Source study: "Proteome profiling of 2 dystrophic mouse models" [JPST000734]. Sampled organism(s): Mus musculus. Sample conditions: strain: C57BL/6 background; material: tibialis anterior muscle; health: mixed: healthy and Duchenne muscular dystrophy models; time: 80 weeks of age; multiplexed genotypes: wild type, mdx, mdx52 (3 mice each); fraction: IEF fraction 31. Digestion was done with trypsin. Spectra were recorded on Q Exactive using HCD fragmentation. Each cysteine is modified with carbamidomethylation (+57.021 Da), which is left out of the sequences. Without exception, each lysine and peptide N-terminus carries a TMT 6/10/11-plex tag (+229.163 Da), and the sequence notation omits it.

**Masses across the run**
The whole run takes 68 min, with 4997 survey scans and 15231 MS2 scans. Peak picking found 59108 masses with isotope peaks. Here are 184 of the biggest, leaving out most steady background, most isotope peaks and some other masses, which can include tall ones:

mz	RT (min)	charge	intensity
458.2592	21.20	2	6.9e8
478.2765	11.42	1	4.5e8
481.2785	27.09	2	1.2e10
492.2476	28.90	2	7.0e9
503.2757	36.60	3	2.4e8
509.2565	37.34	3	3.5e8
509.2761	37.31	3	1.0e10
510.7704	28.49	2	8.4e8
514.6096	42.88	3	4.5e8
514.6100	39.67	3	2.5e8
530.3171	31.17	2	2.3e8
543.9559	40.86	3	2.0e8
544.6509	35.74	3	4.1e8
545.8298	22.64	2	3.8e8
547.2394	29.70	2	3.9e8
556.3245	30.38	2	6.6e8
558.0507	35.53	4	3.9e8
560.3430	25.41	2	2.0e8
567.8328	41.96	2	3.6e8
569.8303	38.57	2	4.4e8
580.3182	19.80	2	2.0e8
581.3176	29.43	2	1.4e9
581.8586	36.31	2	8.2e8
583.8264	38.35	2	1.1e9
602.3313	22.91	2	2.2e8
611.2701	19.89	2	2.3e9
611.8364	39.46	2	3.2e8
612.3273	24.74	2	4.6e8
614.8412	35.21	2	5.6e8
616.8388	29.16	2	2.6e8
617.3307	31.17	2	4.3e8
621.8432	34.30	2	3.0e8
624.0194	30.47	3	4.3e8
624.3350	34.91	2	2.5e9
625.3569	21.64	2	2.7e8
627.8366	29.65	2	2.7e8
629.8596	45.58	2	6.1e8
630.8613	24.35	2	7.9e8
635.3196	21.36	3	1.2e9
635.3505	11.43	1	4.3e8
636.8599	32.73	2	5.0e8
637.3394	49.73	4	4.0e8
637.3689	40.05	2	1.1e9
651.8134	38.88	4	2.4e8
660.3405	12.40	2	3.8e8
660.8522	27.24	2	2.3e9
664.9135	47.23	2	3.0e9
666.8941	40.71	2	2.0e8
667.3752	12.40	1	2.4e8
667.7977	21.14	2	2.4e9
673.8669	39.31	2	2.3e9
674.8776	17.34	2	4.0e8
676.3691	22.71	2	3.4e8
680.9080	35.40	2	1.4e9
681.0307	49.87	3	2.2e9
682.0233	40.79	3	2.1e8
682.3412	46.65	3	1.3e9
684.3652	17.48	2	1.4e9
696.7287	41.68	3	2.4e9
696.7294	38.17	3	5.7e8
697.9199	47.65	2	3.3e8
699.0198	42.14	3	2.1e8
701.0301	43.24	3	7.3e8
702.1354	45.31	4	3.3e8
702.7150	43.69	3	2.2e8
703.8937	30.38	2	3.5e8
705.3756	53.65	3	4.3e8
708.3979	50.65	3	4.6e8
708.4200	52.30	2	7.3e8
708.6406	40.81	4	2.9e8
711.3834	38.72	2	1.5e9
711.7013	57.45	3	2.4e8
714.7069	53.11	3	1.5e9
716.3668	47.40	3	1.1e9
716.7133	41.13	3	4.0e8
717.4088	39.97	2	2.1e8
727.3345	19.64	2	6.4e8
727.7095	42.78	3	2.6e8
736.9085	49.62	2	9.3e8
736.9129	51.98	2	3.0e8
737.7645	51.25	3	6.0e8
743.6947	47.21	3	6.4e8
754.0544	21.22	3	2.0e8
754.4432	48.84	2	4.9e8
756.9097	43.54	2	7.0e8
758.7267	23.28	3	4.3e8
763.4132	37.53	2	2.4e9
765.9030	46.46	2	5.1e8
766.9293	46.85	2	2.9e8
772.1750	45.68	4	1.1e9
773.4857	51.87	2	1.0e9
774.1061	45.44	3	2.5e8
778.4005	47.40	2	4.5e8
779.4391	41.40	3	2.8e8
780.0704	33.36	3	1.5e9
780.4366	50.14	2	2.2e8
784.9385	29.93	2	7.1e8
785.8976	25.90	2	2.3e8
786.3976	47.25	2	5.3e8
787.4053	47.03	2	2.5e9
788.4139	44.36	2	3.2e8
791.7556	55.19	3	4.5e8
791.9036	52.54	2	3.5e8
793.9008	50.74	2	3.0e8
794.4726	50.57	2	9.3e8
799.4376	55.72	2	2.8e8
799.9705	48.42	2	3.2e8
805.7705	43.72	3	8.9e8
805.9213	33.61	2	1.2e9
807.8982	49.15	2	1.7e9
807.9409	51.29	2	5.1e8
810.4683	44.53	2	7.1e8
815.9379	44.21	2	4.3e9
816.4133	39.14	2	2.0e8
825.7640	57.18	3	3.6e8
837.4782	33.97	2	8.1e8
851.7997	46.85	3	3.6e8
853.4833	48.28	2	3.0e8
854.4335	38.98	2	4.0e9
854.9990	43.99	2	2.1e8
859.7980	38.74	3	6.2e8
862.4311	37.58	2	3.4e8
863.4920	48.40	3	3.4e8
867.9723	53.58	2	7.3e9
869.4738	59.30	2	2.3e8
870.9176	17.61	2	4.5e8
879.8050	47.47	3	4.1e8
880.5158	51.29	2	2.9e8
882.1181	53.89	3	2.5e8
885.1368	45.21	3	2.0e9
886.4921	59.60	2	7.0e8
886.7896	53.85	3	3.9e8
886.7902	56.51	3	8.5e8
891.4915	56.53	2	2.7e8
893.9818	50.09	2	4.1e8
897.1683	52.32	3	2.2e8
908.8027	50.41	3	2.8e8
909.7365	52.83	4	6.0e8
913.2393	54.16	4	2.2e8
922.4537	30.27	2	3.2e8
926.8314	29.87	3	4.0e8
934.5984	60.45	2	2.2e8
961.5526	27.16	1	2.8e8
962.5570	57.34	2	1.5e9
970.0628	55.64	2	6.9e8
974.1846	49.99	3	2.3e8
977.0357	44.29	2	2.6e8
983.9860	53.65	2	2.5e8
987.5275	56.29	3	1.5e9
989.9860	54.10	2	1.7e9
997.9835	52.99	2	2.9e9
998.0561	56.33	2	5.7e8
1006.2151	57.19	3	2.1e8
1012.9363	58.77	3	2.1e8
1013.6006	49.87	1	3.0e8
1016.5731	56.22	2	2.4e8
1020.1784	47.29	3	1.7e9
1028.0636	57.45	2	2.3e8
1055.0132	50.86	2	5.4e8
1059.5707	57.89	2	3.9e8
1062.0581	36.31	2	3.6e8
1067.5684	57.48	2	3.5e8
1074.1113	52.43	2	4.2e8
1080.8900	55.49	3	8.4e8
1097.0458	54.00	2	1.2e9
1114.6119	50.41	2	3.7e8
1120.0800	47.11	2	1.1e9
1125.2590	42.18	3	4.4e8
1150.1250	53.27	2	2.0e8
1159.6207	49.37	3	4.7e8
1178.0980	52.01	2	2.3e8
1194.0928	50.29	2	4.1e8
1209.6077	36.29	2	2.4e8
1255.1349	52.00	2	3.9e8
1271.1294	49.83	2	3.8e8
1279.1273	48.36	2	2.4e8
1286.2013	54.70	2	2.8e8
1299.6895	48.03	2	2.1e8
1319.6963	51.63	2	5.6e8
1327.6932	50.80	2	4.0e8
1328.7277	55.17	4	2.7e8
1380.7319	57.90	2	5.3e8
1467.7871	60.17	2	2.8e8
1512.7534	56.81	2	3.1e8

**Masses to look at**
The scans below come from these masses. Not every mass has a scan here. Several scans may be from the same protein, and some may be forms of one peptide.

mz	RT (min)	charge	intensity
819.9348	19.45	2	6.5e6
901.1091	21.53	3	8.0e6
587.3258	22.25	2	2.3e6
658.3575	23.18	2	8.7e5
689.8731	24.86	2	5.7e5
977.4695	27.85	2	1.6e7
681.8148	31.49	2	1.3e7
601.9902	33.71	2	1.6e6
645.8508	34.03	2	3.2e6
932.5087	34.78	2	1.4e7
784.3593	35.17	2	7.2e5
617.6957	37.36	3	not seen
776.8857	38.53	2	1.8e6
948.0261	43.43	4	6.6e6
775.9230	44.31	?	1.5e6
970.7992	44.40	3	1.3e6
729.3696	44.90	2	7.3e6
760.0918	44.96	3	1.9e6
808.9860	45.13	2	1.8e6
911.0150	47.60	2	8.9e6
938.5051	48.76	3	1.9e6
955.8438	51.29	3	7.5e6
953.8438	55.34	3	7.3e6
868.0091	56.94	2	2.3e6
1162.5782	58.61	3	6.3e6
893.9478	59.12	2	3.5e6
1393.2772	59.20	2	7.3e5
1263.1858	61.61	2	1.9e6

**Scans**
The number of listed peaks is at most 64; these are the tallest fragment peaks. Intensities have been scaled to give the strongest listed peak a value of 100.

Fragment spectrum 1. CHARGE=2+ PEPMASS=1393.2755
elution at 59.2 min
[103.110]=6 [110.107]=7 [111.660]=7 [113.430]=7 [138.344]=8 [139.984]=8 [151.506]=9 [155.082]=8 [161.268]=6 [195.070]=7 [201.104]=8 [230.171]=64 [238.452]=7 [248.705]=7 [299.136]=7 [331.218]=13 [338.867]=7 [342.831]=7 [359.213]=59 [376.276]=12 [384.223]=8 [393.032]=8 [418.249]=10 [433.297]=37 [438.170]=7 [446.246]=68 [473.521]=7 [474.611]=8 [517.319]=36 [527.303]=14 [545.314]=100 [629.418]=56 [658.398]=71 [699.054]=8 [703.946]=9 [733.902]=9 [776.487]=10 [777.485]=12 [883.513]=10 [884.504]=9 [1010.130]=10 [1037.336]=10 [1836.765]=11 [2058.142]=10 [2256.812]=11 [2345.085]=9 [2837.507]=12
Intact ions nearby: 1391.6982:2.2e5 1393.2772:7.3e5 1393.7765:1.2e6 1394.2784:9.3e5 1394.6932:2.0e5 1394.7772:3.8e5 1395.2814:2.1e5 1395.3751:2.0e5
Assigned peaks:
y1 +K 376.276
y2 +G 433.297
y4 +PV 629.418
y5 +F 776.487
b1 +E 359.213
b2 +S 446.246
b3 +V 545.314
b4 +L 658.398
b7 +PGA 883.513
b3-18 527.303
a1 331.218
a2 418.249
a3 517.319
internal PG 155.082
internal PGSG 299.136
cleaved tag 230.171
Putative peptide: ESVLPGAPGSGLESSLAEVFPVGK
Posterior probability: 0.90
Other candidates: none close
Protein: Fructose-2,6-bisphosphatase TIGAR (Tigar, Q8BZA9)

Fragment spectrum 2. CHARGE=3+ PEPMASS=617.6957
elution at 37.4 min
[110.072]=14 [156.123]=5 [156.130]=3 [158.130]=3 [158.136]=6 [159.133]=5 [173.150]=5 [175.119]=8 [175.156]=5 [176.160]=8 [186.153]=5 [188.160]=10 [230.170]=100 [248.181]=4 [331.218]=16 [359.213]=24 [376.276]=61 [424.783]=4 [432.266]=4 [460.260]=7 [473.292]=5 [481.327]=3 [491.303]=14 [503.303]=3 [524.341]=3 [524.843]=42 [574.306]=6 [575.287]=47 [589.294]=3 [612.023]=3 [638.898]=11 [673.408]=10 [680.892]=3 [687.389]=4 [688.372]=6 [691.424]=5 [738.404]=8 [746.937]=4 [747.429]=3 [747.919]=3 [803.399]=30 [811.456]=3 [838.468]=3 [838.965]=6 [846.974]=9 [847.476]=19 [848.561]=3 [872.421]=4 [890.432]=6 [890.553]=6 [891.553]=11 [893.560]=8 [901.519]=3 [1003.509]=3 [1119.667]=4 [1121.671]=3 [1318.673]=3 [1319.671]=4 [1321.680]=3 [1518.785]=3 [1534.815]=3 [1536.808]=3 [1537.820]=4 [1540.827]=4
Assigned peaks:
y1 +K 376.276
y2 +D 491.303
y3 +K 848.561
y3(2+) 424.783
y4(2+) +L 481.327
y5(2+) +S 524.843
y7(2+) +LD 638.898
y9(2+) +TD 746.937
b1 +E 359.213
b2 +T 460.260
b3 +D 575.287
b4 +L 688.372
b5 +D 803.399
b6 +S 890.432
b7 +L 1003.509
b8(2+) +K 680.892
b9(2+) +D 738.404
y2-18 473.292
b6-18 872.421
a1 331.218
a2 432.266
precursor-17(3+) 612.023
internal DSLK 673.408
cleaved tag 230.170
Putative peptide: ETDLDSLKDK
Posterior probability: 0.99
Other candidates: none close
Protein: Tax1-binding protein 1 homolog (Tax1bp1, Q3UKC1)

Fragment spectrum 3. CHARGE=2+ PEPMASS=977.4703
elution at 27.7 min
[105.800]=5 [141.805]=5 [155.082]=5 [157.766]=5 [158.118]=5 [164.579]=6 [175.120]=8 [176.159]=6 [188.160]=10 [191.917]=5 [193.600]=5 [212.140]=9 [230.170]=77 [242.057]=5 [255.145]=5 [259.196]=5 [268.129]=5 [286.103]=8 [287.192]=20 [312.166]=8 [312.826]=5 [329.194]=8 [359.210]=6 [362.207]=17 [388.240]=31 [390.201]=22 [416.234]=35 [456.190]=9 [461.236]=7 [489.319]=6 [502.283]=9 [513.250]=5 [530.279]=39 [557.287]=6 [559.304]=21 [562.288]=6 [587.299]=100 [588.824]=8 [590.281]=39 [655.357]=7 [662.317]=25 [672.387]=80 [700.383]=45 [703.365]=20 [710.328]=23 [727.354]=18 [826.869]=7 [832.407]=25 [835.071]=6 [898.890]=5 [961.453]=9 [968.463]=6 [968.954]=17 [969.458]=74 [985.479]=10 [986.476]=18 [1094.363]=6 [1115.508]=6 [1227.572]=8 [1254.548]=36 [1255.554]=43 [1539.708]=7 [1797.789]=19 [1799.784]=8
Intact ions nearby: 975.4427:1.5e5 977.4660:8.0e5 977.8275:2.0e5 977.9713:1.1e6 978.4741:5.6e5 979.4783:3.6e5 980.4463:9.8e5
Assigned peaks:
y1 +R 175.120
y3 +GP 329.194
y5 +PM 557.287
y7 +P(+15.99)G 727.354
y10 +NGA 969.458
y13 +P(+15.99)GD 1254.548
b1 +G 287.192
b2 +E 416.234
b3 +N 530.279
b4 +G 587.299
b5 +L 700.383
b8 +P(+15.99)GD 985.479
b11 +NGA 1227.572
y2-17 255.145
y3-17 312.166
y7-17 710.328
b3-17 513.250
a1 259.196
a2 388.240
a3 502.283
a4 559.304
a5 672.387
precursor-18(2+) 968.463
precursor-17(2+) 968.954
internal GP 155.082
internal P(+15.99)GP 268.129
internal P(+15.99)GD 286.103
internal P(+15.99)GPMG 456.190
cleaved tag 230.170
y13 M+1 1255.554
Putative peptide: GENGLP(+15.99)GDNGAP(+15.99)GPMGPR
Posterior probability: 0.70
Other candidates: none close
Protein: Collagen alpha-1(III) chain (Col3a1, P08121), if the peptide is right

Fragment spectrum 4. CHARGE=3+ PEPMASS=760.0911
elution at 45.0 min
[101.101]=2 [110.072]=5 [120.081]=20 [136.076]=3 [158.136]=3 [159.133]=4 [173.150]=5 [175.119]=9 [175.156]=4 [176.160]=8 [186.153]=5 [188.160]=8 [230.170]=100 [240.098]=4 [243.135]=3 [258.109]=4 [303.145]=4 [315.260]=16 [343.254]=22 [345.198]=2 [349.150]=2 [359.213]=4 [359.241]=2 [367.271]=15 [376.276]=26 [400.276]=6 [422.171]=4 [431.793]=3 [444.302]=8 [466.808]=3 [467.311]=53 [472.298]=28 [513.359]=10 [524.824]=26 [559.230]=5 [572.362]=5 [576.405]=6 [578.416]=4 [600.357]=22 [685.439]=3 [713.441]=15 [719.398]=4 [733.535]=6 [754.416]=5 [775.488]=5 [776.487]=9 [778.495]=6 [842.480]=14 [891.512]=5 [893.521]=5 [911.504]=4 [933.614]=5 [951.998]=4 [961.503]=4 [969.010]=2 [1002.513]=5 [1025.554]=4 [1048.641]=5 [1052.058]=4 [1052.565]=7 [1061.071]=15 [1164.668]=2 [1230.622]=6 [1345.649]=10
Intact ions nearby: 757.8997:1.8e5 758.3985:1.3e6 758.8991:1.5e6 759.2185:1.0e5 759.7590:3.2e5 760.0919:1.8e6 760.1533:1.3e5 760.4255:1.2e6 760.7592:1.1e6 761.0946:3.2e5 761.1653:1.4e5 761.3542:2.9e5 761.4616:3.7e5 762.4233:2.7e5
Assigned peaks:
y1 +K 376.276
y2 +K 733.535
y2(2+) 367.271
y3(2+) +E 431.793
y4 +A 933.614
y4(2+) 467.311
y5 +D 1048.641
y5(2+) 524.824
b1 +L 343.254
b2 +E 472.298
b3 +Q 600.357
b4 +L 713.441
b5 +E 842.480
b6 +C 1002.513
b8 +LD 1230.622
b9 +D 1345.649
b12(2+) +AEK 951.998
a1 315.260
a2 444.302
a3 572.362
precursor-17(3+) 754.416
internal EQ-18 240.098
internal LE 243.135
internal EQ 258.109
cleaved tag 230.170
Putative peptide: LEQLECLDDAEKK
Posterior probability: 0.99
Other candidates: none close
Protein: NEDD8 ultimate buster 1 (Nub1, P54729)

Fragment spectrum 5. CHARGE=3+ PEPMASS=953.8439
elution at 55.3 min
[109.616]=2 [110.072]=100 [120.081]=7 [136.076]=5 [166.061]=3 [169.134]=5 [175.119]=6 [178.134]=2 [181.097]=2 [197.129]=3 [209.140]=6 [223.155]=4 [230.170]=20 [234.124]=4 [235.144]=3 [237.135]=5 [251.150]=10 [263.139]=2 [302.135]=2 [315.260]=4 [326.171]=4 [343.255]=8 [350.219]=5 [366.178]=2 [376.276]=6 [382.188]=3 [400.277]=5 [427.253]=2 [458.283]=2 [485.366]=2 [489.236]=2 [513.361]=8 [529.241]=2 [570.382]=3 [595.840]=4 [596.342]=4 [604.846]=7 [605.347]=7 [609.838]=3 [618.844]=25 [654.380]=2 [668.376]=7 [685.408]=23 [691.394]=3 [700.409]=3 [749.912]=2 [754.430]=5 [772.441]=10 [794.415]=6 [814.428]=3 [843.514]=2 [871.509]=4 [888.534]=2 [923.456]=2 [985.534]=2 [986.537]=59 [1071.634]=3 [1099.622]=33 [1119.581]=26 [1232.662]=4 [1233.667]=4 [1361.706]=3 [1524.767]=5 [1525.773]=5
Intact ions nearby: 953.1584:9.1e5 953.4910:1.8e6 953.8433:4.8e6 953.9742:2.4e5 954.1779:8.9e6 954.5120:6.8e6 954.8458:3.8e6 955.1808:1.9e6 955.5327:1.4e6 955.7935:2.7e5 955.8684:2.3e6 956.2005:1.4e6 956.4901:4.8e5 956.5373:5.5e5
Assigned peaks:
y1 +R 175.119
y6 794.415
y7 +E 923.456
y9 +PV 1119.581
y10 +I 1232.662
y11 +E 1361.706
y12 +Y 1524.767
b1 +L 343.255
b2 +G 400.277
b3 +L 513.361
b4 +G 570.382
b5 +D 685.408
b6 +S 772.441
b7 +V 871.509
b8 +D 986.537
b9 +L 1099.622
b10(2+) +H 618.844
b11(2+) +V 668.376
b12(2+) +Y 749.912
b13(2+) +E 814.428
b6-18 754.430
b10-18(2+) 609.838
a1 315.260
a3 485.366
a7 843.514
internal PV-28 169.134
internal PV 197.129
internal HV-28 209.140
internal LH-28 223.155
internal VY-28 235.144
internal HV 237.135
internal LH 251.150
internal VY 263.139
internal DSV 302.135
internal PVE 326.171
internal LHV 350.219
internal DLH 366.178
internal PVEY 489.236
internal HVYE 529.241
immonium H 110.072
immonium Y 136.076
cleaved tag 230.170
y10 M+1 1233.667
y12 M+1 1525.773
Putative peptide: LGLGDSVDLHVYEIPVEYQTVQR
Posterior probability: 0.99
Other candidates: none close
Protein: Pyroglutamyl-peptidase 1 (Pgpep1, Q9ESW8)

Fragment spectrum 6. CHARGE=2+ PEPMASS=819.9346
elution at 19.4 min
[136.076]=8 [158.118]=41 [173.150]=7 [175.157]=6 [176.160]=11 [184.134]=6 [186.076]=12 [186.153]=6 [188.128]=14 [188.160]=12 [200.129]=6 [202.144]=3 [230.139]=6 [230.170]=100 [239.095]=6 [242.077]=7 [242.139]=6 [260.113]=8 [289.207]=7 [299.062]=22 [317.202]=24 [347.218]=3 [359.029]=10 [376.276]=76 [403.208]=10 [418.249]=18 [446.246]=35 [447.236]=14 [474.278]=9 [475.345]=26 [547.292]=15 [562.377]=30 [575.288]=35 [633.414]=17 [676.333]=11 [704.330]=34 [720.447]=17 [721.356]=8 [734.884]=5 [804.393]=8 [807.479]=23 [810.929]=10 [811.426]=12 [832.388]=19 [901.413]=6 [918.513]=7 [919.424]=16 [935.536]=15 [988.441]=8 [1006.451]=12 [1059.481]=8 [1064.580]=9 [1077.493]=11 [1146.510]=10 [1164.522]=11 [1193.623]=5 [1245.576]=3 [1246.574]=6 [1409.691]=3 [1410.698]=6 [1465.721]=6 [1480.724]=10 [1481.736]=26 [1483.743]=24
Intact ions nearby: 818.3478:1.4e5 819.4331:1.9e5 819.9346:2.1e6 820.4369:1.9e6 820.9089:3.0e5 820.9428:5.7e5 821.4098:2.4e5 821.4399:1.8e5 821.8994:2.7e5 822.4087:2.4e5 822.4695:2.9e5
Assigned peaks:
y1 +K 376.276
y2 +V 475.345
y3 +S 562.377
y4 +A 633.414
y5 +S 720.447
y6 +S 807.479
y7 +Q 935.536
y8 +E 1064.580
y9 +E 1193.623
b1 +S 317.202
b2 +E 446.246
b3 +E 575.288
b4 +E 704.330
b5 +Q 832.388
b6 +S 919.424
b7 +S 1006.451
b8 +A 1077.493
b9 +S 1164.522
y7-17 918.513
b6-18 901.413
b7-18 988.441
b8-18 1059.481
b9-18 1146.510
b10-18 1245.576
b10-17 1246.574
a1 289.207
a2 418.249
a3 547.292
a4 676.333
a5 804.393
precursor-18(2+) 810.929
precursor-17(2+) 811.426
cleaved tag 230.170
Putative peptide: SEEEQSSASVK
Posterior probability: 0.99
Other candidates: none close
Protein: Heterogeneous nuclear ribonucleoproteins C1/C2 (Hnrnpc, Q9Z204)

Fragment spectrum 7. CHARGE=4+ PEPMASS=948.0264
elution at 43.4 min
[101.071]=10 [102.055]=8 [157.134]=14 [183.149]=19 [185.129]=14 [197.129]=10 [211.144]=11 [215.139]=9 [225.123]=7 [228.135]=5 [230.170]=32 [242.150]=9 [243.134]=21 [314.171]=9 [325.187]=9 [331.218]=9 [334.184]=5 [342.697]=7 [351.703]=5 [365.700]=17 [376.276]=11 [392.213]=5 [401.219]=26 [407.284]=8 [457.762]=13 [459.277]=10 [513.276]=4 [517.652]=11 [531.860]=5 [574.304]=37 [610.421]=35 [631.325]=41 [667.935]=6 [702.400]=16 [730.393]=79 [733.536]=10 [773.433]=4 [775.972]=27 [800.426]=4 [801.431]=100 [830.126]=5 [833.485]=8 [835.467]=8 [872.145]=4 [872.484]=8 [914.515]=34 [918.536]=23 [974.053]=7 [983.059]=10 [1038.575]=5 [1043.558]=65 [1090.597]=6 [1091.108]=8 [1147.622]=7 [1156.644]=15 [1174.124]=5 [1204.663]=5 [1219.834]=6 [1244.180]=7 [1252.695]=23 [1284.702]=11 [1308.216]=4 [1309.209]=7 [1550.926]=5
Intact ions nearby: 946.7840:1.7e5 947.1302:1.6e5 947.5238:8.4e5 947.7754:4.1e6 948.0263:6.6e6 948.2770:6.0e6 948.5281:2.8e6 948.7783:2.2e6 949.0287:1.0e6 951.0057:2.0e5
Assigned peaks:
y1 +K 376.276
y2 +K 733.536
y4 +KE 1219.834
y4(2+) 610.421
y4(3+) 407.284
y5(2+) +D 667.935
y7 +SE 1550.926
y7(2+) 775.972
y7(3+) 517.652
y8(2+) +D 833.485
y10(2+) +GL 918.536
y11(2+) +E 983.059
y13(2+) +SQ 1090.597
y14(2+) +N 1147.622
y16(2+) +PL 1252.695
y16(3+) 835.467
b1 +T 331.218
b2 +Q 459.277
b3 +D 574.304
b4 +G 631.325
b5 +V 730.393
b6 +A 801.431
b7 +L 914.515
b8 +E 1043.558
b9 +I 1156.644
b10 +Q 1284.702
y11-18(2+) 974.053
y12-17(2+) 1038.575
y16-17(2+) 1244.180
y17-17(2+) 1308.216
a5 702.400
a6 773.433
internal AL-28 157.134
internal PL-28 183.149
internal AL 185.129
internal PL 211.144
internal LE-28 215.139
internal LE-18 225.123
internal LN 228.135
internal IQ 242.150
internal LE 243.134
internal ALE 314.171
internal PLN 325.187
immonium Q 101.071
immonium E 102.055
cleaved tag 230.170
y13(2+) M+1 1091.108
Putative peptide: TQDGVALEIQPLNSQEGLDSEDKEKK via the M+1 peak
Posterior probability: 0.99
Other candidates: none close
Protein: Plasma membrane calcium-transporting ATPase 4 (Atp2b4, Q6Q477)

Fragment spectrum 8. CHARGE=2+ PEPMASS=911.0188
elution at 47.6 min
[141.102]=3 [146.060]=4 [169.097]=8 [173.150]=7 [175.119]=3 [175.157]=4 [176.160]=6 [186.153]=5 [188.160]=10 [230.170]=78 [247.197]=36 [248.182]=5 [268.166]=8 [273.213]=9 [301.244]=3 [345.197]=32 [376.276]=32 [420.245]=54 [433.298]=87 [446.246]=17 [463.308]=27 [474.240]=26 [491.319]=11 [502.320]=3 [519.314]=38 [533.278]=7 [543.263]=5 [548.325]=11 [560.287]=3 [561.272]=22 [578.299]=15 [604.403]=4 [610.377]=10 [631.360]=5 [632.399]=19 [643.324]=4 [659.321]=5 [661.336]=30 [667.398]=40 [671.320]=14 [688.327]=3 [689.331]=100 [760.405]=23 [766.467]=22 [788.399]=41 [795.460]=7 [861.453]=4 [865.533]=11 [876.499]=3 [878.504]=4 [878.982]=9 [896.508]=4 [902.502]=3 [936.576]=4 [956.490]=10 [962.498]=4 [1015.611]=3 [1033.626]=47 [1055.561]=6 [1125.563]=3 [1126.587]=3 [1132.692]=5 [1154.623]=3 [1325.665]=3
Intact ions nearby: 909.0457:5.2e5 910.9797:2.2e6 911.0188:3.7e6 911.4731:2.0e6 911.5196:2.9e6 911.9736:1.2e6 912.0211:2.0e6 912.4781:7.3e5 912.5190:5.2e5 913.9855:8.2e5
Assigned peaks:
y1 +K 376.276
y2 +S 463.308
y3 +F 610.377
y4 +G 667.398
y5 +V 766.467
y6 +V 865.533
y7 +A 936.576
y8 +P 1033.626
y9 +V 1132.692
b1 +D 345.197
b2 +E 474.240
b3 +S 561.272
b4 +Q 689.331
b5 +V 788.399
b7 +PA 956.490
b8 +V 1055.561
b9 +V 1154.623
y8-18 1015.611
b3-18 543.263
b4-18 671.320
a2 446.246
a3 533.278
a4 661.336
a5 760.405
precursor-17(2+) 902.502
internal PA-28 141.102
internal PA 169.097
internal VPA 268.166
cleaved tag 230.170
Putative peptide: DESQVPAVVGFSK
Posterior probability: 0.90
Other candidates: none close
Protein: Nidogen-1 (Nid1, P10493)

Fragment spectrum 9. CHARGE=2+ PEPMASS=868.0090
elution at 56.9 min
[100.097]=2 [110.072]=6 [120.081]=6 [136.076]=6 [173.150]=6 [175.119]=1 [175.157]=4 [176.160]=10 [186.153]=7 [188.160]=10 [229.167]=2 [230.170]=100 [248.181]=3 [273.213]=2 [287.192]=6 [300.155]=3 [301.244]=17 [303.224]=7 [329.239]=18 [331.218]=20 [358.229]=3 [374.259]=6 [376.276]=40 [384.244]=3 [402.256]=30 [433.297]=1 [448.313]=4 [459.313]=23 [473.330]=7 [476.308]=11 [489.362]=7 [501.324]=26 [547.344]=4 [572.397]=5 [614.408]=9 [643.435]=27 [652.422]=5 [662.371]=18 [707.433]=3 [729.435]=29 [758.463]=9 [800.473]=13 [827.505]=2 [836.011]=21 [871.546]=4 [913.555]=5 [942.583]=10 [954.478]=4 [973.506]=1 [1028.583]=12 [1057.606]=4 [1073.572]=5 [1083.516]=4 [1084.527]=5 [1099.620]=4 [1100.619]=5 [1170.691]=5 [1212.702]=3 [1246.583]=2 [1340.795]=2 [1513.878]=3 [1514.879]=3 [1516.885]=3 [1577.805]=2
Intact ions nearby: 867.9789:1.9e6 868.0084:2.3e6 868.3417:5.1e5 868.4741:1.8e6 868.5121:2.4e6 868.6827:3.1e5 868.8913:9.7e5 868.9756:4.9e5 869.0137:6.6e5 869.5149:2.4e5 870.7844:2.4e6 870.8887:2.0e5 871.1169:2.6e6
Assigned peaks:
y1 +K 376.276
y4 +ALM(+15.99) 707.433
b1 +T 331.218
b2 +A 402.256
b3 +V 501.324
b4 +L 614.408
b5 +D 729.435
b6 +A 800.473
b7 +I 913.555
b8 +D 1028.583
b9 +A 1099.620
b10 +L 1212.702
y2-64 459.313
y3-64 572.397
y4-64 643.435
y5-64 758.463
y6-64 871.546
y7-64 942.583
y8-64 1057.606
y9-64 1170.691
y11-64 1340.795
b2-18 384.244
a1 303.224
a2 374.259
a3 473.330
precursor-64(2+) 836.011
internal LDA 300.155
cleaved tag 230.170
b9 M+1 1100.619
Putative peptide: TAVLDAIDALM(+15.99)K
Posterior probability: 0.99
Other candidates: none close
Protein: Ran GTPase-activating protein 1 (Rangap1, P46061)

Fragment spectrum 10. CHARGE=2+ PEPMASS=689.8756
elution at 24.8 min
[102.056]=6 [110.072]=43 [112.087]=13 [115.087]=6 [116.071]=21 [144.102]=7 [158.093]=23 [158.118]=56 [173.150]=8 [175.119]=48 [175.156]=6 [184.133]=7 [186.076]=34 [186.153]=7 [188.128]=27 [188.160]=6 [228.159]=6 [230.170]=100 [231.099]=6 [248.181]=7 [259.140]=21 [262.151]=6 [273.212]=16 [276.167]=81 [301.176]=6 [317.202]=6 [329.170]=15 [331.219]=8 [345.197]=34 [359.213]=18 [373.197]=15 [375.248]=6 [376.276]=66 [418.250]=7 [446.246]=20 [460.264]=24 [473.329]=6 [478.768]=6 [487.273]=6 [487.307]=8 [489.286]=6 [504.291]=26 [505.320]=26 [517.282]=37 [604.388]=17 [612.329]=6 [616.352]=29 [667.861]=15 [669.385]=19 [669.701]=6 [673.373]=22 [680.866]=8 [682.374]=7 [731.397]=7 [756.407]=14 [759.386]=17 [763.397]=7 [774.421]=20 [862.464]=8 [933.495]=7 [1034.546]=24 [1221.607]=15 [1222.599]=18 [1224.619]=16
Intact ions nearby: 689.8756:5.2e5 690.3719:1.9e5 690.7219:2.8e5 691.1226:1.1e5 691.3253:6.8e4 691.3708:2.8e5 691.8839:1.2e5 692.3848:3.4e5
Assigned peaks:
y1 +R 175.119
y2 +T 276.167
y7 763.397
y8 +V 862.464
y9 +A 933.495
y10 +T 1034.546
b1 +D 345.197
b2 +T 446.246
b3 +A 517.282
b4 +V 616.352
b5 +G 673.373
b6 +T 774.421
y1-17 158.093
y2-17 259.140
y7-18(2+) 373.197
b6-18 756.407
a1 317.202
a2 418.250
a3 489.286
precursor-18(2+) 680.866
immonium E 102.056
immonium R-17 112.087
cleaved tag 230.170
Putative peptide: DTAVGTVTETR
Posterior probability: 0.99
Other candidates: none close
Protein: KN motif and ankyrin repeat domains 1 (Kank1, E9Q238)

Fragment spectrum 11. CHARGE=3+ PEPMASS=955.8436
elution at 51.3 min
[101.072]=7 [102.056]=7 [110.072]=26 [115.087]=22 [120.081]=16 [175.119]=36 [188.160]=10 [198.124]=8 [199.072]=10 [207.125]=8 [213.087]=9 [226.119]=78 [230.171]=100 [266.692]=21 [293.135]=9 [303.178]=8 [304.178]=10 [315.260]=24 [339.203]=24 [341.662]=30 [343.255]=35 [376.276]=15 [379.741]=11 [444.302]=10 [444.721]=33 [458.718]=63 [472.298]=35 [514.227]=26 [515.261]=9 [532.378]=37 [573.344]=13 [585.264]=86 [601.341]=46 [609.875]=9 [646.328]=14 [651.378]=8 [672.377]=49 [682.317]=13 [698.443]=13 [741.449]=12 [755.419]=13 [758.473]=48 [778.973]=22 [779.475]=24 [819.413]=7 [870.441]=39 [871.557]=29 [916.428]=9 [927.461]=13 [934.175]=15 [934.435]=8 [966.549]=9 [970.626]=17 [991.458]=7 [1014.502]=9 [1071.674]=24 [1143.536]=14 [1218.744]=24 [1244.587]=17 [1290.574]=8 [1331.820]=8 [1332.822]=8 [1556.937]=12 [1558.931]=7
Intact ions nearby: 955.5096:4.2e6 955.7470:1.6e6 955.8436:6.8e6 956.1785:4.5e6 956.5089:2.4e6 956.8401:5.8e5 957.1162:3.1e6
Assigned peaks:
y1 +R 175.119
y2 +K 532.378
y2(2+) 266.692
y4 +PE 758.473
y4(2+) 379.741
y5 +L 871.557
y6 +V 970.626
y7 +T 1071.674
y8 +F 1218.744
y8(2+) 609.875
y9 +L 1331.820
y11 +PQ 1556.937
y11(2+) 778.973
b1 +I 343.255
b2 +E 472.298
b3 +E 601.341
b4 +A 672.377
b5 +M(+15.99) 819.413
b6 +D 934.435
b7 +G 991.458
y4-17 741.449
b5-64 755.419
b6-64 870.441
b6-18 916.428
b7-64 927.461
b8-64 1014.502
b9-64 1143.536
b10-64 1244.587
b10-18 1290.574
a1 315.260
a2 444.302
a3 573.344
precursor-64(3+) 934.175
internal PQ-28 198.124
internal PQ 226.119
internal PQL 339.203
immonium Q 101.072
immonium E 102.056
immonium F 120.081
cleaved tag 230.171
y11(2+) M+1 779.475
y9 M+1 1332.822
Putative peptide: IEEAM(+15.99)DGSETPQLFTVLPEKR via the M+1 peak
Posterior probability: 0.99
Other candidates: none close
Protein: Splicing factor 3B subunit 2 (Sf3b2, Q3UJB0)

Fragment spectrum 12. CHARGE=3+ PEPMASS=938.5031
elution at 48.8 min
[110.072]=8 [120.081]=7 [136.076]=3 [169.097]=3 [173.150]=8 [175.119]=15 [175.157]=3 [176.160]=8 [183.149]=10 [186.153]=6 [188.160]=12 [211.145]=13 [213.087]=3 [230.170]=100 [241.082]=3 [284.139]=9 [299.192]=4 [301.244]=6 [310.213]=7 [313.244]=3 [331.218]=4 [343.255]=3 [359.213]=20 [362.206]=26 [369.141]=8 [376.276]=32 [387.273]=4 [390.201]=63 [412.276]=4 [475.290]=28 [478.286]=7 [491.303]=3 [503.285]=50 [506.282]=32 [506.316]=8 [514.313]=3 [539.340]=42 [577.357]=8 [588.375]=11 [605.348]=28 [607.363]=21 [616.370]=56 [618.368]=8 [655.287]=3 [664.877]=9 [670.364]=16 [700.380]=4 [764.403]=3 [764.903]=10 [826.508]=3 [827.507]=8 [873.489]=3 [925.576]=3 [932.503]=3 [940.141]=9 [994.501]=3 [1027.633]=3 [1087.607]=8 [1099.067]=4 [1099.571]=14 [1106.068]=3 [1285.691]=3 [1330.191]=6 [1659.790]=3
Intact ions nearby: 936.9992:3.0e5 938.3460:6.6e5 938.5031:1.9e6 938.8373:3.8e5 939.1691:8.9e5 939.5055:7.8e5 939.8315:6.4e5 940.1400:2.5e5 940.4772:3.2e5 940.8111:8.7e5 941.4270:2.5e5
Assigned peaks:
y1 +K 376.276
y2 +Y 539.340
y4(2+) +KD 506.316
y8(2+) 764.403
y15(2+) 1099.067
b1 +C 390.201
b2 +I 503.285
b3 +L 616.370
b5 +PL 826.508
b6 +V 925.576
a1 362.206
a2 475.290
a3 588.375
internal LP-28 183.149
internal LP 211.145
internal PLV 310.213
immonium Y 136.076
cleaved tag 230.170
y8(2+) M+1 764.903
b5 M+1 827.507
y15(2+) M+1 1099.571
Putative peptide: CILPLVTSGDEEEEKDYK via the M+1 peak
Posterior probability: 0.99
Other candidates: none close
Protein: Endoplasmic reticulum lectin 1 (Erlec1, Q8VEH8)

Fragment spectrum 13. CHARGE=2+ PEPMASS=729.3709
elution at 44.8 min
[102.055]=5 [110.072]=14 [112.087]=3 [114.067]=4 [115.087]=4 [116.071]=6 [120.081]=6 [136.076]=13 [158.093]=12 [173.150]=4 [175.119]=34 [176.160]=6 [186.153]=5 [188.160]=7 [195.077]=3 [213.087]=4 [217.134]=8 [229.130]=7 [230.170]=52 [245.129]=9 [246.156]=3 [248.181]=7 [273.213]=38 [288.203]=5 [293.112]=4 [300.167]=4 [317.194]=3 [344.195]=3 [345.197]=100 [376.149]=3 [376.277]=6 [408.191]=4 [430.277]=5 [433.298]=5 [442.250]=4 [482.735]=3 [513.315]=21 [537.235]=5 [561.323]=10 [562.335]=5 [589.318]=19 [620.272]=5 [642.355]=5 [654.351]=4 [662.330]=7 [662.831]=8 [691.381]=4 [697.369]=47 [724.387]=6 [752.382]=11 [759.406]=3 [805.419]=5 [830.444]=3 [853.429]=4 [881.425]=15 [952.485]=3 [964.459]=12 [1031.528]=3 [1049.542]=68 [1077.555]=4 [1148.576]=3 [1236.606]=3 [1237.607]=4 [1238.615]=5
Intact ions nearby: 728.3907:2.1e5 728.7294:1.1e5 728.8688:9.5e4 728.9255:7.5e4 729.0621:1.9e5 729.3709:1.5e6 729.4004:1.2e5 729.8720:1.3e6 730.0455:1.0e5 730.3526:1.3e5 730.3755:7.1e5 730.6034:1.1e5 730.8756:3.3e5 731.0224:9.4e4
Assigned peaks:
y1 +R 175.119
y2 +A 246.156
y3 +A 317.194
y4 +L 430.277
b1 +D 345.197
b2 +P 442.250
b3 +F 589.318
b4 +Y 752.382
b5 +E 881.425
y1-17 158.093
y2-17 229.130
y3-17 300.167
y5-64 513.315
y6-64 642.355
y7-64 805.419
y8-64 952.485
y9-64 1049.542
b6-64 964.459
b8-64 1148.576
a3 561.323
a4 724.387
a5 853.429
precursor-64(2+) 697.369
internal PFY 408.191
internal PFYE 537.235
immonium E 102.055
immonium R-17 112.087
immonium F 120.081
immonium Y 136.076
cleaved tag 230.170
Putative peptide: DPFYEM(+15.99)LAAR
Posterior probability: 0.99
Other candidates: none close
Protein: Cytohesin-1 (Cyth1, Q9QX11) (or a close relative)

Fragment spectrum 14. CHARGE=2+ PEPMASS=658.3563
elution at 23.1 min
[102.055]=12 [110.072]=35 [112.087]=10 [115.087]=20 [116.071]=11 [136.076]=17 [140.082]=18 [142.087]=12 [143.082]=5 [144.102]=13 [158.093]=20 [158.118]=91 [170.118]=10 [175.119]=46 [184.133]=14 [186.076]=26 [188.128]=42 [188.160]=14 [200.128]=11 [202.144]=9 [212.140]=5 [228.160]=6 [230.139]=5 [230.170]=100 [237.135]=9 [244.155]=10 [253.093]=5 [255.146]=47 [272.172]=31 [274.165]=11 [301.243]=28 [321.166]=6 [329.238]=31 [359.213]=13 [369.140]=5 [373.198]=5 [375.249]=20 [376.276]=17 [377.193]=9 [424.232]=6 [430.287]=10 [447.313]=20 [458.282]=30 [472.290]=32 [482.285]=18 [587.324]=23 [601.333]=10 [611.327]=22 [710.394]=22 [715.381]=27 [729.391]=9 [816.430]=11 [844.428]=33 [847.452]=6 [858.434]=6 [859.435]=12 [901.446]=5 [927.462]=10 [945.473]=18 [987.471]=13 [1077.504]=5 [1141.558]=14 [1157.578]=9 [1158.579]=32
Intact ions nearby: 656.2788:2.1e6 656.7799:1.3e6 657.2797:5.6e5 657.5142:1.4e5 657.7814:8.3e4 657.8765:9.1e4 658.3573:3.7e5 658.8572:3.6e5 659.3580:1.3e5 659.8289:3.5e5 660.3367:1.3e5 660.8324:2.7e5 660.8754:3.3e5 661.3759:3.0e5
Assigned peaks:
y1 +R 175.119
y2 +P 272.172
y4 +TV 472.290
y5 +E 601.333
y6 +Q 729.391
y7 +E 858.434
y8 +E 987.471
b1 +V 329.238
b2 +E 458.282
b3 +E 587.324
b4 +Q 715.381
b5 +E 844.428
b6 +T 945.473
y1-17 158.093
y2-17 255.146
b6-18 927.462
a1 301.243
a2 430.287
a5 816.430
immonium E 102.055
immonium R-17 112.087
cleaved tag 230.170
Putative peptide: VEEQETVPR
Posterior probability: 0.99
Other candidates: none close
Protein: Immunoglobulin superfamily member 10 (Igsf10, Q3V1M1)

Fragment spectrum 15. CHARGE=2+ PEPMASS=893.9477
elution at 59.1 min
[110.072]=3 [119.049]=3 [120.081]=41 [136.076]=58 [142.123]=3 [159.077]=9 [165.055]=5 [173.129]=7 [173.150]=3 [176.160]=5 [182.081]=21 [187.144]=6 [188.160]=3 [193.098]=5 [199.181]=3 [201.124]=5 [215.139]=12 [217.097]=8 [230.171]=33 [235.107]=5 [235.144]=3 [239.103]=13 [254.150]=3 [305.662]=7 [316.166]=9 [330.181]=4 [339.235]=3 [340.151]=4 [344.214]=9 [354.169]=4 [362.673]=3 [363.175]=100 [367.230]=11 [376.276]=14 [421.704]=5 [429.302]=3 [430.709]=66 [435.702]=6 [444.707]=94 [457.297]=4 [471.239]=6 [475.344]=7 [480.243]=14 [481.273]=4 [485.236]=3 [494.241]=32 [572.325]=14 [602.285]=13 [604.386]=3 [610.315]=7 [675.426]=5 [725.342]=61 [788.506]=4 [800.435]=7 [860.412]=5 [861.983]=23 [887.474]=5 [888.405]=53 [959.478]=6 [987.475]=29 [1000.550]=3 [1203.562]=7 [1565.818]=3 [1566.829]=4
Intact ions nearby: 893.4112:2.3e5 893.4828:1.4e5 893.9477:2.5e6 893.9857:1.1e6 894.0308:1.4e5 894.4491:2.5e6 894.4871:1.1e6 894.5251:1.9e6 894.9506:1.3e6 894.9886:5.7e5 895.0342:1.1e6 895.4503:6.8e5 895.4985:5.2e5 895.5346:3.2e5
Assigned peaks:
y1 +Y 182.081
y2 +G 239.103
y3 +T 340.151
b1 +H 367.230
b3 +GG 481.273
b4 +E 610.315
b5 +D 725.342
b6 +Y 888.405
b7 +V 987.475
b7(2+) 494.241
b7-18(2+) 485.236
b9-18 1203.562
b9-18(2+) 602.285
a1 339.235
a6 860.412
a7 959.478
internal TG 159.077
internal SL-28 173.129
internal LT-28 187.144
internal SL 201.124
internal LT 215.139
internal FS-18 217.097
internal FS 235.107
immonium H 110.072
immonium F 120.081
immonium Y 136.076
cleaved tag 230.171
Putative peptide: HGGEDYVFSLLTGY
Posterior probability: 0.99
Other candidates: none close
Protein: Cytochrome c1, heme protein, mitochondrial (Cyc1, Q9D0M3)

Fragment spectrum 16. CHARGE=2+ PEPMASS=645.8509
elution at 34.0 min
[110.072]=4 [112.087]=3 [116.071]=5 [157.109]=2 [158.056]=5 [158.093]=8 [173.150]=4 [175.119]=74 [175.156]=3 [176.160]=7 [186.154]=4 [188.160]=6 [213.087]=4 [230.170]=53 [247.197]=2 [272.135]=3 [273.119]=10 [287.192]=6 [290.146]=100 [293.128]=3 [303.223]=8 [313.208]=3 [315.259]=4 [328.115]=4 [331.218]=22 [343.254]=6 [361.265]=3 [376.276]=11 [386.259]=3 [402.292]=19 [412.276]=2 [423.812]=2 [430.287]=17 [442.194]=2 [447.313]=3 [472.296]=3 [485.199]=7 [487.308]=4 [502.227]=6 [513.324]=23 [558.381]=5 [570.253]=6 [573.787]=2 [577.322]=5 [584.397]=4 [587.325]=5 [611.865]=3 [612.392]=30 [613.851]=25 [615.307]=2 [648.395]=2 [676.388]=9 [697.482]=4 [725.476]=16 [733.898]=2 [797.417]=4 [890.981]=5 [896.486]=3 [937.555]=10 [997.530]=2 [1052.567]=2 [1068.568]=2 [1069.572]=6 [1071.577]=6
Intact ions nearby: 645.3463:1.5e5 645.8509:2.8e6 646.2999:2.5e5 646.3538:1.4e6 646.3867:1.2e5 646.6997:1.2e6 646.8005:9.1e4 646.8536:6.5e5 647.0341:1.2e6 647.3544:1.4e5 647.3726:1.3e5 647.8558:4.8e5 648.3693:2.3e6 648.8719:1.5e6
Assigned peaks:
y1 +R 175.119
y2 +D 290.146
y4 +PD 502.227
y5 +I 615.307
b1 +T 331.218
b2 +V 430.287
b3 +M(+15.99) 577.322
b4 +V 676.388
y1-18 157.109
y1-17 158.093
y2-18 272.135
y2-17 273.119
y4-17 485.199
y7-64 797.417
y8-64 896.486
b2-18 412.276
b3-64 513.324
b4-64 612.392
b5-64 725.476
b7-64 937.555
a1 303.223
a2 402.292
a4 648.395
precursor-64(2+) 613.851
internal PD 213.087
internal PDD 328.115
immonium R-17 112.087
cleaved tag 230.170
Putative peptide: TVM(+15.99)VIPDDR
Posterior probability: 0.99
Other candidates: none close
Protein: BRCA2 and CDKN1A-interacting protein (Bccip, Q9CWI3)

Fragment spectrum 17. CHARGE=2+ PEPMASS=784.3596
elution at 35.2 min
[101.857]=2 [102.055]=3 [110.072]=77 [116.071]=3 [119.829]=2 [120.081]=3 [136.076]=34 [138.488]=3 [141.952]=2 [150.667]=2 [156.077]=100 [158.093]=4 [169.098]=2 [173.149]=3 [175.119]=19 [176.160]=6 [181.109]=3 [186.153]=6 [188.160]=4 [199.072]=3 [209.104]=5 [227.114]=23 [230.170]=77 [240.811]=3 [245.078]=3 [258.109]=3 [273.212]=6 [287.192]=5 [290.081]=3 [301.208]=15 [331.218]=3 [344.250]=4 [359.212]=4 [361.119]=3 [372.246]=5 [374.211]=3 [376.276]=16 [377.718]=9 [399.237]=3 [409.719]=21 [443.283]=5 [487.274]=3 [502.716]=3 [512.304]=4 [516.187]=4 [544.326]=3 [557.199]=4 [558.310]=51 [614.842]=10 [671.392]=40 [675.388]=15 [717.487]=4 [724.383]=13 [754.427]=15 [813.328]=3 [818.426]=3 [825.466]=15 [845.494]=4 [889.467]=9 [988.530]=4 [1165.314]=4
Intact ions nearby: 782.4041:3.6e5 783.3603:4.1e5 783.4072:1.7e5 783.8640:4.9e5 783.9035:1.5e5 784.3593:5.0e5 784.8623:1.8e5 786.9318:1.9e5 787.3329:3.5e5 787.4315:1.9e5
Assigned peaks:
y1 +H 156.077
y2 +A 227.114
y4 +CE 516.187
b1 +A 301.208
b2 +A 372.246
b3 +A 443.283
b4 +D 558.310
b5 +L 671.392
b6 +M(+15.99) 818.426
b7 +A 889.467
y2-18 209.104
b6-64 754.427
b7-64 825.466
b8-64 988.530
a1 273.212
a2 344.250
internal AAD 258.109
internal CE 290.081
internal CEA 361.119
immonium E 102.055
immonium H 110.072
immonium Y 136.076
cleaved tag 230.170
Putative peptide: AAADLM(+15.99)AYCEAH
Posterior probability: 0.99
Other candidates: none close
Protein: Guanine nucleotide-binding protein G(I)/G(S)/G(O) subunit gamma-2 (Gng2, P63213)

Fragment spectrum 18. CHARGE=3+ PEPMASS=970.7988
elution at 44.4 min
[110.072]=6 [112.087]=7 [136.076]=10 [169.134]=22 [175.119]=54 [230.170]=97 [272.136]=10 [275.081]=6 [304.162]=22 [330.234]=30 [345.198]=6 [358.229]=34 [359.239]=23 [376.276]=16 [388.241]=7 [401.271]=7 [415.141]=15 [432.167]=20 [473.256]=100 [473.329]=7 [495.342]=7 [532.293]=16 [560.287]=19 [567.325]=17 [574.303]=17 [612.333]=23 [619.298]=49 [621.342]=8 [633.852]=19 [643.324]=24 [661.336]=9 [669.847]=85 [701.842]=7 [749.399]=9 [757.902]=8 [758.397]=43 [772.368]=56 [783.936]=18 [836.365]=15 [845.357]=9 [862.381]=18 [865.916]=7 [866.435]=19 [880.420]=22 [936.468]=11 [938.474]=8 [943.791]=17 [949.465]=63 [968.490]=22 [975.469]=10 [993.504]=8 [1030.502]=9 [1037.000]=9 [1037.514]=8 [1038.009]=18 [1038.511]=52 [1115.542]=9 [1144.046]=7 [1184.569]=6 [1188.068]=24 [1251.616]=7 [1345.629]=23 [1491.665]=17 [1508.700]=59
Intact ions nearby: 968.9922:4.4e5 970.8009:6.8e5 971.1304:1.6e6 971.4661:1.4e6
Assigned peaks:
y1 +R 175.119
y5 619.298
y7 +NE 862.381
y8 +I 975.469
y10 +YL 1251.616
y12 +PC 1508.700
y17(2+) 1038.009
b1 +Q 358.229
b2 +D 473.256
b3 +S 560.287
b5 +M(+15.99)E 836.365
b10(2+) 701.842
y2-17 272.136
y3-17 432.167
y7-17 845.357
y12-17 1491.665
b4-64 643.324
b5-64 772.368
b7-64 968.490
a1 330.234
a3 532.293
precursor-64(3+) 949.465
internal PVVRD 567.325
immonium R-17 112.087
immonium Y 136.076
cleaved tag 230.170
Putative peptide: QDSM(+15.99)EPVVRDPCYLINEGICNR
Posterior probability: 0.90
Other candidates: none close
Protein: Isoform 3 of TSC22 domain family protein 3 (Tsc22d3, Q9Z2S7-3) (or a close relative)

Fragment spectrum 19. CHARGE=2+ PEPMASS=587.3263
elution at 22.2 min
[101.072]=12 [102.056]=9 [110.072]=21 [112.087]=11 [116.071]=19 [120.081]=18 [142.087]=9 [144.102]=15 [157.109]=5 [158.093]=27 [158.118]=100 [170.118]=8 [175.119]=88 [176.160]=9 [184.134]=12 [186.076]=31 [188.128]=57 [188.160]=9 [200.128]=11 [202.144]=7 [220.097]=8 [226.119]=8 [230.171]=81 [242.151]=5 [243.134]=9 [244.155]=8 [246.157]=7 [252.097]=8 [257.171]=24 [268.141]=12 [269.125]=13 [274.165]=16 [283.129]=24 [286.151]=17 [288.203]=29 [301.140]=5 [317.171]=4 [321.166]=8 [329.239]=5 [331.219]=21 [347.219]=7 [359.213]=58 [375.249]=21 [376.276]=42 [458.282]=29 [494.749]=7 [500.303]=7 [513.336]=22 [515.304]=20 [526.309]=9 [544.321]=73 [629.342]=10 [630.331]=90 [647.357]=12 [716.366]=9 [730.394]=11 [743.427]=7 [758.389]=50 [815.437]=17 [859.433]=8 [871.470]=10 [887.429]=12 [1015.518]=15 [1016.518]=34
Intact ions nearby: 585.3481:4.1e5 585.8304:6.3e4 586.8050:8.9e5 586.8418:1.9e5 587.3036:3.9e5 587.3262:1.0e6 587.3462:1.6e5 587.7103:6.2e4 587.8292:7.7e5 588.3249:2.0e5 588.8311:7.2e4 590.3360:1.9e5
Assigned peaks:
y1 +R 175.119
y4 +QLQ 544.321
y6 +GD 716.366
y7 +V 815.437
b1 +E 359.213
b2 +V 458.282
b3 +G 515.304
b4 +D 630.331
b5 +Q 758.389
b6 +L 871.470
y1-18 157.109
y1-17 158.093
y2-17 286.151
y4-18 526.309
a1 331.219
a5 730.394
immonium Q 101.072
immonium E 102.056
immonium R-17 112.087
cleaved tag 230.171
Putative peptide: EVGDQLQR
Posterior probability: 0.99
Other candidates: none close
Protein: Soluble scavenger receptor cysteine-rich domain-containing protein SSC5D (Ssc5d, Q8BV57)

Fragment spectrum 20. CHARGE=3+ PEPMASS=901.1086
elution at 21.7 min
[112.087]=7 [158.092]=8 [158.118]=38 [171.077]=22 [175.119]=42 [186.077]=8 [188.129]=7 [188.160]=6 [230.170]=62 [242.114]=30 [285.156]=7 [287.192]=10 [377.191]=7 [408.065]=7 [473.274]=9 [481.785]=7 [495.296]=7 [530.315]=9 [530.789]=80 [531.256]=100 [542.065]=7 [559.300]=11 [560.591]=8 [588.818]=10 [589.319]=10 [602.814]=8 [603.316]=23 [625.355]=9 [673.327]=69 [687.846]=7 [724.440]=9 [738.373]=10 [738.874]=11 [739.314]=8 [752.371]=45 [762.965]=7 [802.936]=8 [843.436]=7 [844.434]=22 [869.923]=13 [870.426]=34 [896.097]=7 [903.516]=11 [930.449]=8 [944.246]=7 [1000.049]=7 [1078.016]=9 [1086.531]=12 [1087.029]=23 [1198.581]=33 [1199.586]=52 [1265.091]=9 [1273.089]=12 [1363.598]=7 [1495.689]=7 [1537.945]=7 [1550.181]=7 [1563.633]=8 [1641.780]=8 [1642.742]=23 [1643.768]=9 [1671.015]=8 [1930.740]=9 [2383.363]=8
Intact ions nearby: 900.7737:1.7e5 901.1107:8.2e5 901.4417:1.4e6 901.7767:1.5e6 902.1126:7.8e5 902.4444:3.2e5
Assigned peaks:
y1 +R 175.119
y7 673.327
y9 +GL 843.436
y13 1198.581
b1 +G 287.192
b3 +ED 531.256
b5(2+) +GK 473.274
b6(2+) +D 530.789
b7(2+) +G 559.300
b8(2+) +S 602.814
b10(2+) +P(+15.99)G 687.846
b11(2+) +E 752.371
b22(2+) 1199.586
y1-17 158.092
internal P(+15.99)G 171.077
internal P(+15.99)GA 242.114
internal NGL 285.156
internal DGK 530.315
immonium R-17 112.087
cleaved tag 230.170
Putative peptide: GEDGKDGSP(+15.99)GEP(+15.99)GANGLP(+15.99)GAAGER
Posterior probability: 0.75
Other candidates: none close
Protein: Collagen alpha-1(III) chain (Col3a1, P08121), if the peptide is right

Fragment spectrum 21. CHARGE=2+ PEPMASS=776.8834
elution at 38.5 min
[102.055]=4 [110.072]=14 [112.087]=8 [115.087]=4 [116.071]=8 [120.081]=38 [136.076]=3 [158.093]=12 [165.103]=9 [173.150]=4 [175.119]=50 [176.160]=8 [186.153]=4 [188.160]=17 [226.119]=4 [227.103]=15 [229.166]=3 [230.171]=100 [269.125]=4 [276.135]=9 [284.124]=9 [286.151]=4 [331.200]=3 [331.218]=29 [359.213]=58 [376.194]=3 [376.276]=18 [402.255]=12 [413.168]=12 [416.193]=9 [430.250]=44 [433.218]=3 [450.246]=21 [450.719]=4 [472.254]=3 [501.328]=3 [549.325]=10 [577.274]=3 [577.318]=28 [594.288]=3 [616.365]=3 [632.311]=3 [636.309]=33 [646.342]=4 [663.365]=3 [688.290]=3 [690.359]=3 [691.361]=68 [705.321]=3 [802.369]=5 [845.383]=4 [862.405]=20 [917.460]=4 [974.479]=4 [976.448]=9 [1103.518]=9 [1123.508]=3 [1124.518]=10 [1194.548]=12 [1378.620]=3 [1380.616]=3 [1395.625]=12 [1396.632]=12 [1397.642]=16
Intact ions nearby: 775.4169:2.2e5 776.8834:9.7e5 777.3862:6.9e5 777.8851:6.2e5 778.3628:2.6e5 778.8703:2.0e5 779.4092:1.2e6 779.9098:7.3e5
Assigned peaks:
y1 +R 175.119
y3 +FQ 450.246
y5 +GE 636.309
y7 +PE 862.405
y8 +N 976.448
y9 +F 1123.508
y10 +A 1194.548
b1 +Q(+0.98) 359.213
b2 +A 430.250
b3 +F 577.318
b4 +N 691.361
b6 +PE 917.460
b7 +G 974.479
b8 +E 1103.518
y1-17 158.093
y2-17 286.151
y3-17 433.218
y7-17 845.383
a1 331.218
a2 402.255
a3 549.325
a4 663.365
internal PE 227.103
internal FQ 276.135
internal PEG 284.124
internal PEGE 413.168
internal PEGEFQ 688.290
immonium E 102.055
immonium R-17 112.087
immonium F 120.081
cleaved tag 230.171
Putative peptide: Q(+0.98)AFNPEGEFQR
Posterior probability: 0.99
Other candidates: none close
Protein: Myotilin (Myot, Q9JIF9)

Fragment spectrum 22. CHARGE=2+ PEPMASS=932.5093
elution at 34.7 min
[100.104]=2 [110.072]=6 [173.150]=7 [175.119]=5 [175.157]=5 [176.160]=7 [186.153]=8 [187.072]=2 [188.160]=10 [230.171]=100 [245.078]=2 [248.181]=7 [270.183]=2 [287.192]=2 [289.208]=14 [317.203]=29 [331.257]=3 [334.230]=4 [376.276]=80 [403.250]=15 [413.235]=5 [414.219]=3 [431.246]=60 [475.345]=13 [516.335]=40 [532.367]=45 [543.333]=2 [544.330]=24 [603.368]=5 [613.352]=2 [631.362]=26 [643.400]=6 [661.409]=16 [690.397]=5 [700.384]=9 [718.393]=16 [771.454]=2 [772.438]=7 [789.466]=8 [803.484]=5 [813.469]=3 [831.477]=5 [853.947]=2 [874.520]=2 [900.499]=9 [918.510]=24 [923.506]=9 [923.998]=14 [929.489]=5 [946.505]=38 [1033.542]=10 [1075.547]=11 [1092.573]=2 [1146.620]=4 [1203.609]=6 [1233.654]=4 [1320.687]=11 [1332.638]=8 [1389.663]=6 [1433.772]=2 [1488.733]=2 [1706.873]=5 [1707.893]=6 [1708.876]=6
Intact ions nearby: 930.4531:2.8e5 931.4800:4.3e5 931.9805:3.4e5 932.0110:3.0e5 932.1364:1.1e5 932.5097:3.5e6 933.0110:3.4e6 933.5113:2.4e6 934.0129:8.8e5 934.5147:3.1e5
Assigned peaks:
y1 +K 376.276
y2 +V 475.345
y3 +G 532.367
y4 +E 661.409
y5 +Q 789.466
y6 +E 918.510
y7 +D 1033.542
y8 +L 1146.620
y9 +S 1233.654
y10 +S 1320.687
y11 +I 1433.772
b1 +S 317.203
b2 +N 431.246
b3 +I 544.330
b4 +S 631.362
b5 +S 718.393
b6 +L 831.477
b7 +D 946.505
b8 +E 1075.547
b9 +Q 1203.609
b10 +E 1332.638
b11 +G 1389.663
b12 +V 1488.733
y4-18 643.400
y5-18 771.454
y5-17 772.438
y6-18 900.499
b2-18 413.235
b2-17 414.219
b4-18 613.352
b5-18 700.384
b6-18 813.469
a1 289.208
a2 403.250
a3 516.335
a4 603.368
a5 690.397
a6 803.484
precursor-18(2+) 923.506
precursor-17(2+) 923.998
internal EG 187.072
internal DE 245.078
cleaved tag 230.171
Putative peptide: SNISSLDEQEGVK
Posterior probability: 0.99
Other candidates: none close
Protein: Gamma-glutamylcyclotransferase (Ggct, Q9D7X8)

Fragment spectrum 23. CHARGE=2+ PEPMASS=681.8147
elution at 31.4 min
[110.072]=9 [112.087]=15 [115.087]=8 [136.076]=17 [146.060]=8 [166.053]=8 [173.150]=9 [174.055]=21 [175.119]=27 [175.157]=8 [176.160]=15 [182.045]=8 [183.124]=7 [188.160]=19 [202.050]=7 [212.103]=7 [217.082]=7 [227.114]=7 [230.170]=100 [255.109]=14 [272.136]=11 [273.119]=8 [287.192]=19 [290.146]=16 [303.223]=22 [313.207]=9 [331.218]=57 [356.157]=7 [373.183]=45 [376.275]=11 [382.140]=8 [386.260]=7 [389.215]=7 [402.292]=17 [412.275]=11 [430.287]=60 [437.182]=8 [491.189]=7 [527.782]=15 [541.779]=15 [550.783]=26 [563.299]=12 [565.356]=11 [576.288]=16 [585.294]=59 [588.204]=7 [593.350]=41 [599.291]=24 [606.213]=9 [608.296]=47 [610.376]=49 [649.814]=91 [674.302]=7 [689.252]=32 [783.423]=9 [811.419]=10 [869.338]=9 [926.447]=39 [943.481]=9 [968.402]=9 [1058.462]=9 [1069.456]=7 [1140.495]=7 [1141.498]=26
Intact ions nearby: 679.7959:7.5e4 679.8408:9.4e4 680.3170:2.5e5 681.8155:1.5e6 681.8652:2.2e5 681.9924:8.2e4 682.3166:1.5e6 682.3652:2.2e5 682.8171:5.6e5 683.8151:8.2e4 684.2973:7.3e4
Assigned peaks:
y1 +M(+15.99) 166.053
y3 +RD 437.182
b1 +T 331.218
b2 +V 430.287
b3 +Y 593.350
b4 +W(+31.99) 811.419
b5 +D 926.447
b6(2+) +R 541.779
b7(2+) +D 599.291
y2-64 217.082
y3-64 373.183
y6-64 869.338
b2-18 412.275
a1 303.223
a2 402.292
a3 565.356
a4 783.423
precursor-64(2+) 649.814
immonium R-17 112.087
immonium Y 136.076
cleaved tag 230.170
Putative peptide: TVYW(+31.99)DRDM(+15.99)
Posterior probability: 0.90
Other candidates: none close
Protein: Beta-2-microglobulin (B2m, P01887)

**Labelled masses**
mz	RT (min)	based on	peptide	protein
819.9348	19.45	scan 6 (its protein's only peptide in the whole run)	SEEEQSSASVK	Hnrnpc (rests on one peptide)
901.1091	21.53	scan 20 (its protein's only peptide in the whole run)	GEDGKDGSP(+15.99)GEP(+15.99)GANGLP(+15.99)GAAGER (uncertain)	Col3a1, if the peptide is right (rests on one peptide)
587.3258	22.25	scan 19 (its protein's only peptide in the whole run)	EVGDQLQR	Ssc5d (rests on one peptide)
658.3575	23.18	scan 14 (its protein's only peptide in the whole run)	VEEQETVPR	Igsf10 (rests on one peptide)
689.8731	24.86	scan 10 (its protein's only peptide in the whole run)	DTAVGTVTETR	Kank1 (rests on one peptide)
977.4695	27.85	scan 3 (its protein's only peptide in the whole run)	GENGLP(+15.99)GDNGAP(+15.99)GPMGPR (uncertain)	Col3a1, if the peptide is right (rests on one peptide)
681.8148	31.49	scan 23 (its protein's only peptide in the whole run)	TVYW(+31.99)DRDM(+15.99)	B2m (rests on one peptide)
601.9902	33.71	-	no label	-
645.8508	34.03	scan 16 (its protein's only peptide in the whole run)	TVM(+15.99)VIPDDR	Bccip (rests on one peptide)
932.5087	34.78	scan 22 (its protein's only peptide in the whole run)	SNISSLDEQEGVK	Ggct (rests on one peptide)
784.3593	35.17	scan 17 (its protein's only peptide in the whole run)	AAADLM(+15.99)AYCEAH	Gng2 (rests on one peptide)
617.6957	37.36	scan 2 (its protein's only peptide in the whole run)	ETDLDSLKDK	Tax1bp1 (rests on one peptide)
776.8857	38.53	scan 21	Q(+0.98)AFNPEGEFQR	Myot
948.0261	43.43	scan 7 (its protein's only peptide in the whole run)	TQDGVALEIQPLNSQEGLDSEDKEKK via the M+1 peak	Atp2b4 (rests on one peptide)
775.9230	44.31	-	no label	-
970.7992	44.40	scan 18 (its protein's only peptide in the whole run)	QDSM(+15.99)EPVVRDPCYLINEGICNR	Tsc22d3 (or a close relative) (rests on one peptide)
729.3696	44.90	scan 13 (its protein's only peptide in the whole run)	DPFYEM(+15.99)LAAR	Cyth1 (or a close relative) (rests on one peptide)
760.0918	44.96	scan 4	LEQLECLDDAEKK	Nub1
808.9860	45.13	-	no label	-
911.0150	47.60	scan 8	DESQVPAVVGFSK	Nid1
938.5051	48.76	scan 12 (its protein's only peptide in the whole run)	CILPLVTSGDEEEEKDYK via the M+1 peak	Erlec1 (rests on one peptide)
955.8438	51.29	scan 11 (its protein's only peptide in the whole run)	IEEAM(+15.99)DGSETPQLFTVLPEKR via the M+1 peak	Sf3b2 (rests on one peptide)
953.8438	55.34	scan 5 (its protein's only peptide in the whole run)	LGLGDSVDLHVYEIPVEYQTVQR	Pgpep1 (rests on one peptide)
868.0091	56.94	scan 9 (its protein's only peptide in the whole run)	TAVLDAIDALM(+15.99)K	Rangap1 (rests on one peptide)
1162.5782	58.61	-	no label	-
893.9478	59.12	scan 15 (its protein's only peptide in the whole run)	HGGEDYVFSLLTGY	Cyc1 (rests on one peptide)
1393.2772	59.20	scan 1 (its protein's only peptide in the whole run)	ESVLPGAPGSGLESSLAEVFPVGK	Tigar (rests on one peptide)
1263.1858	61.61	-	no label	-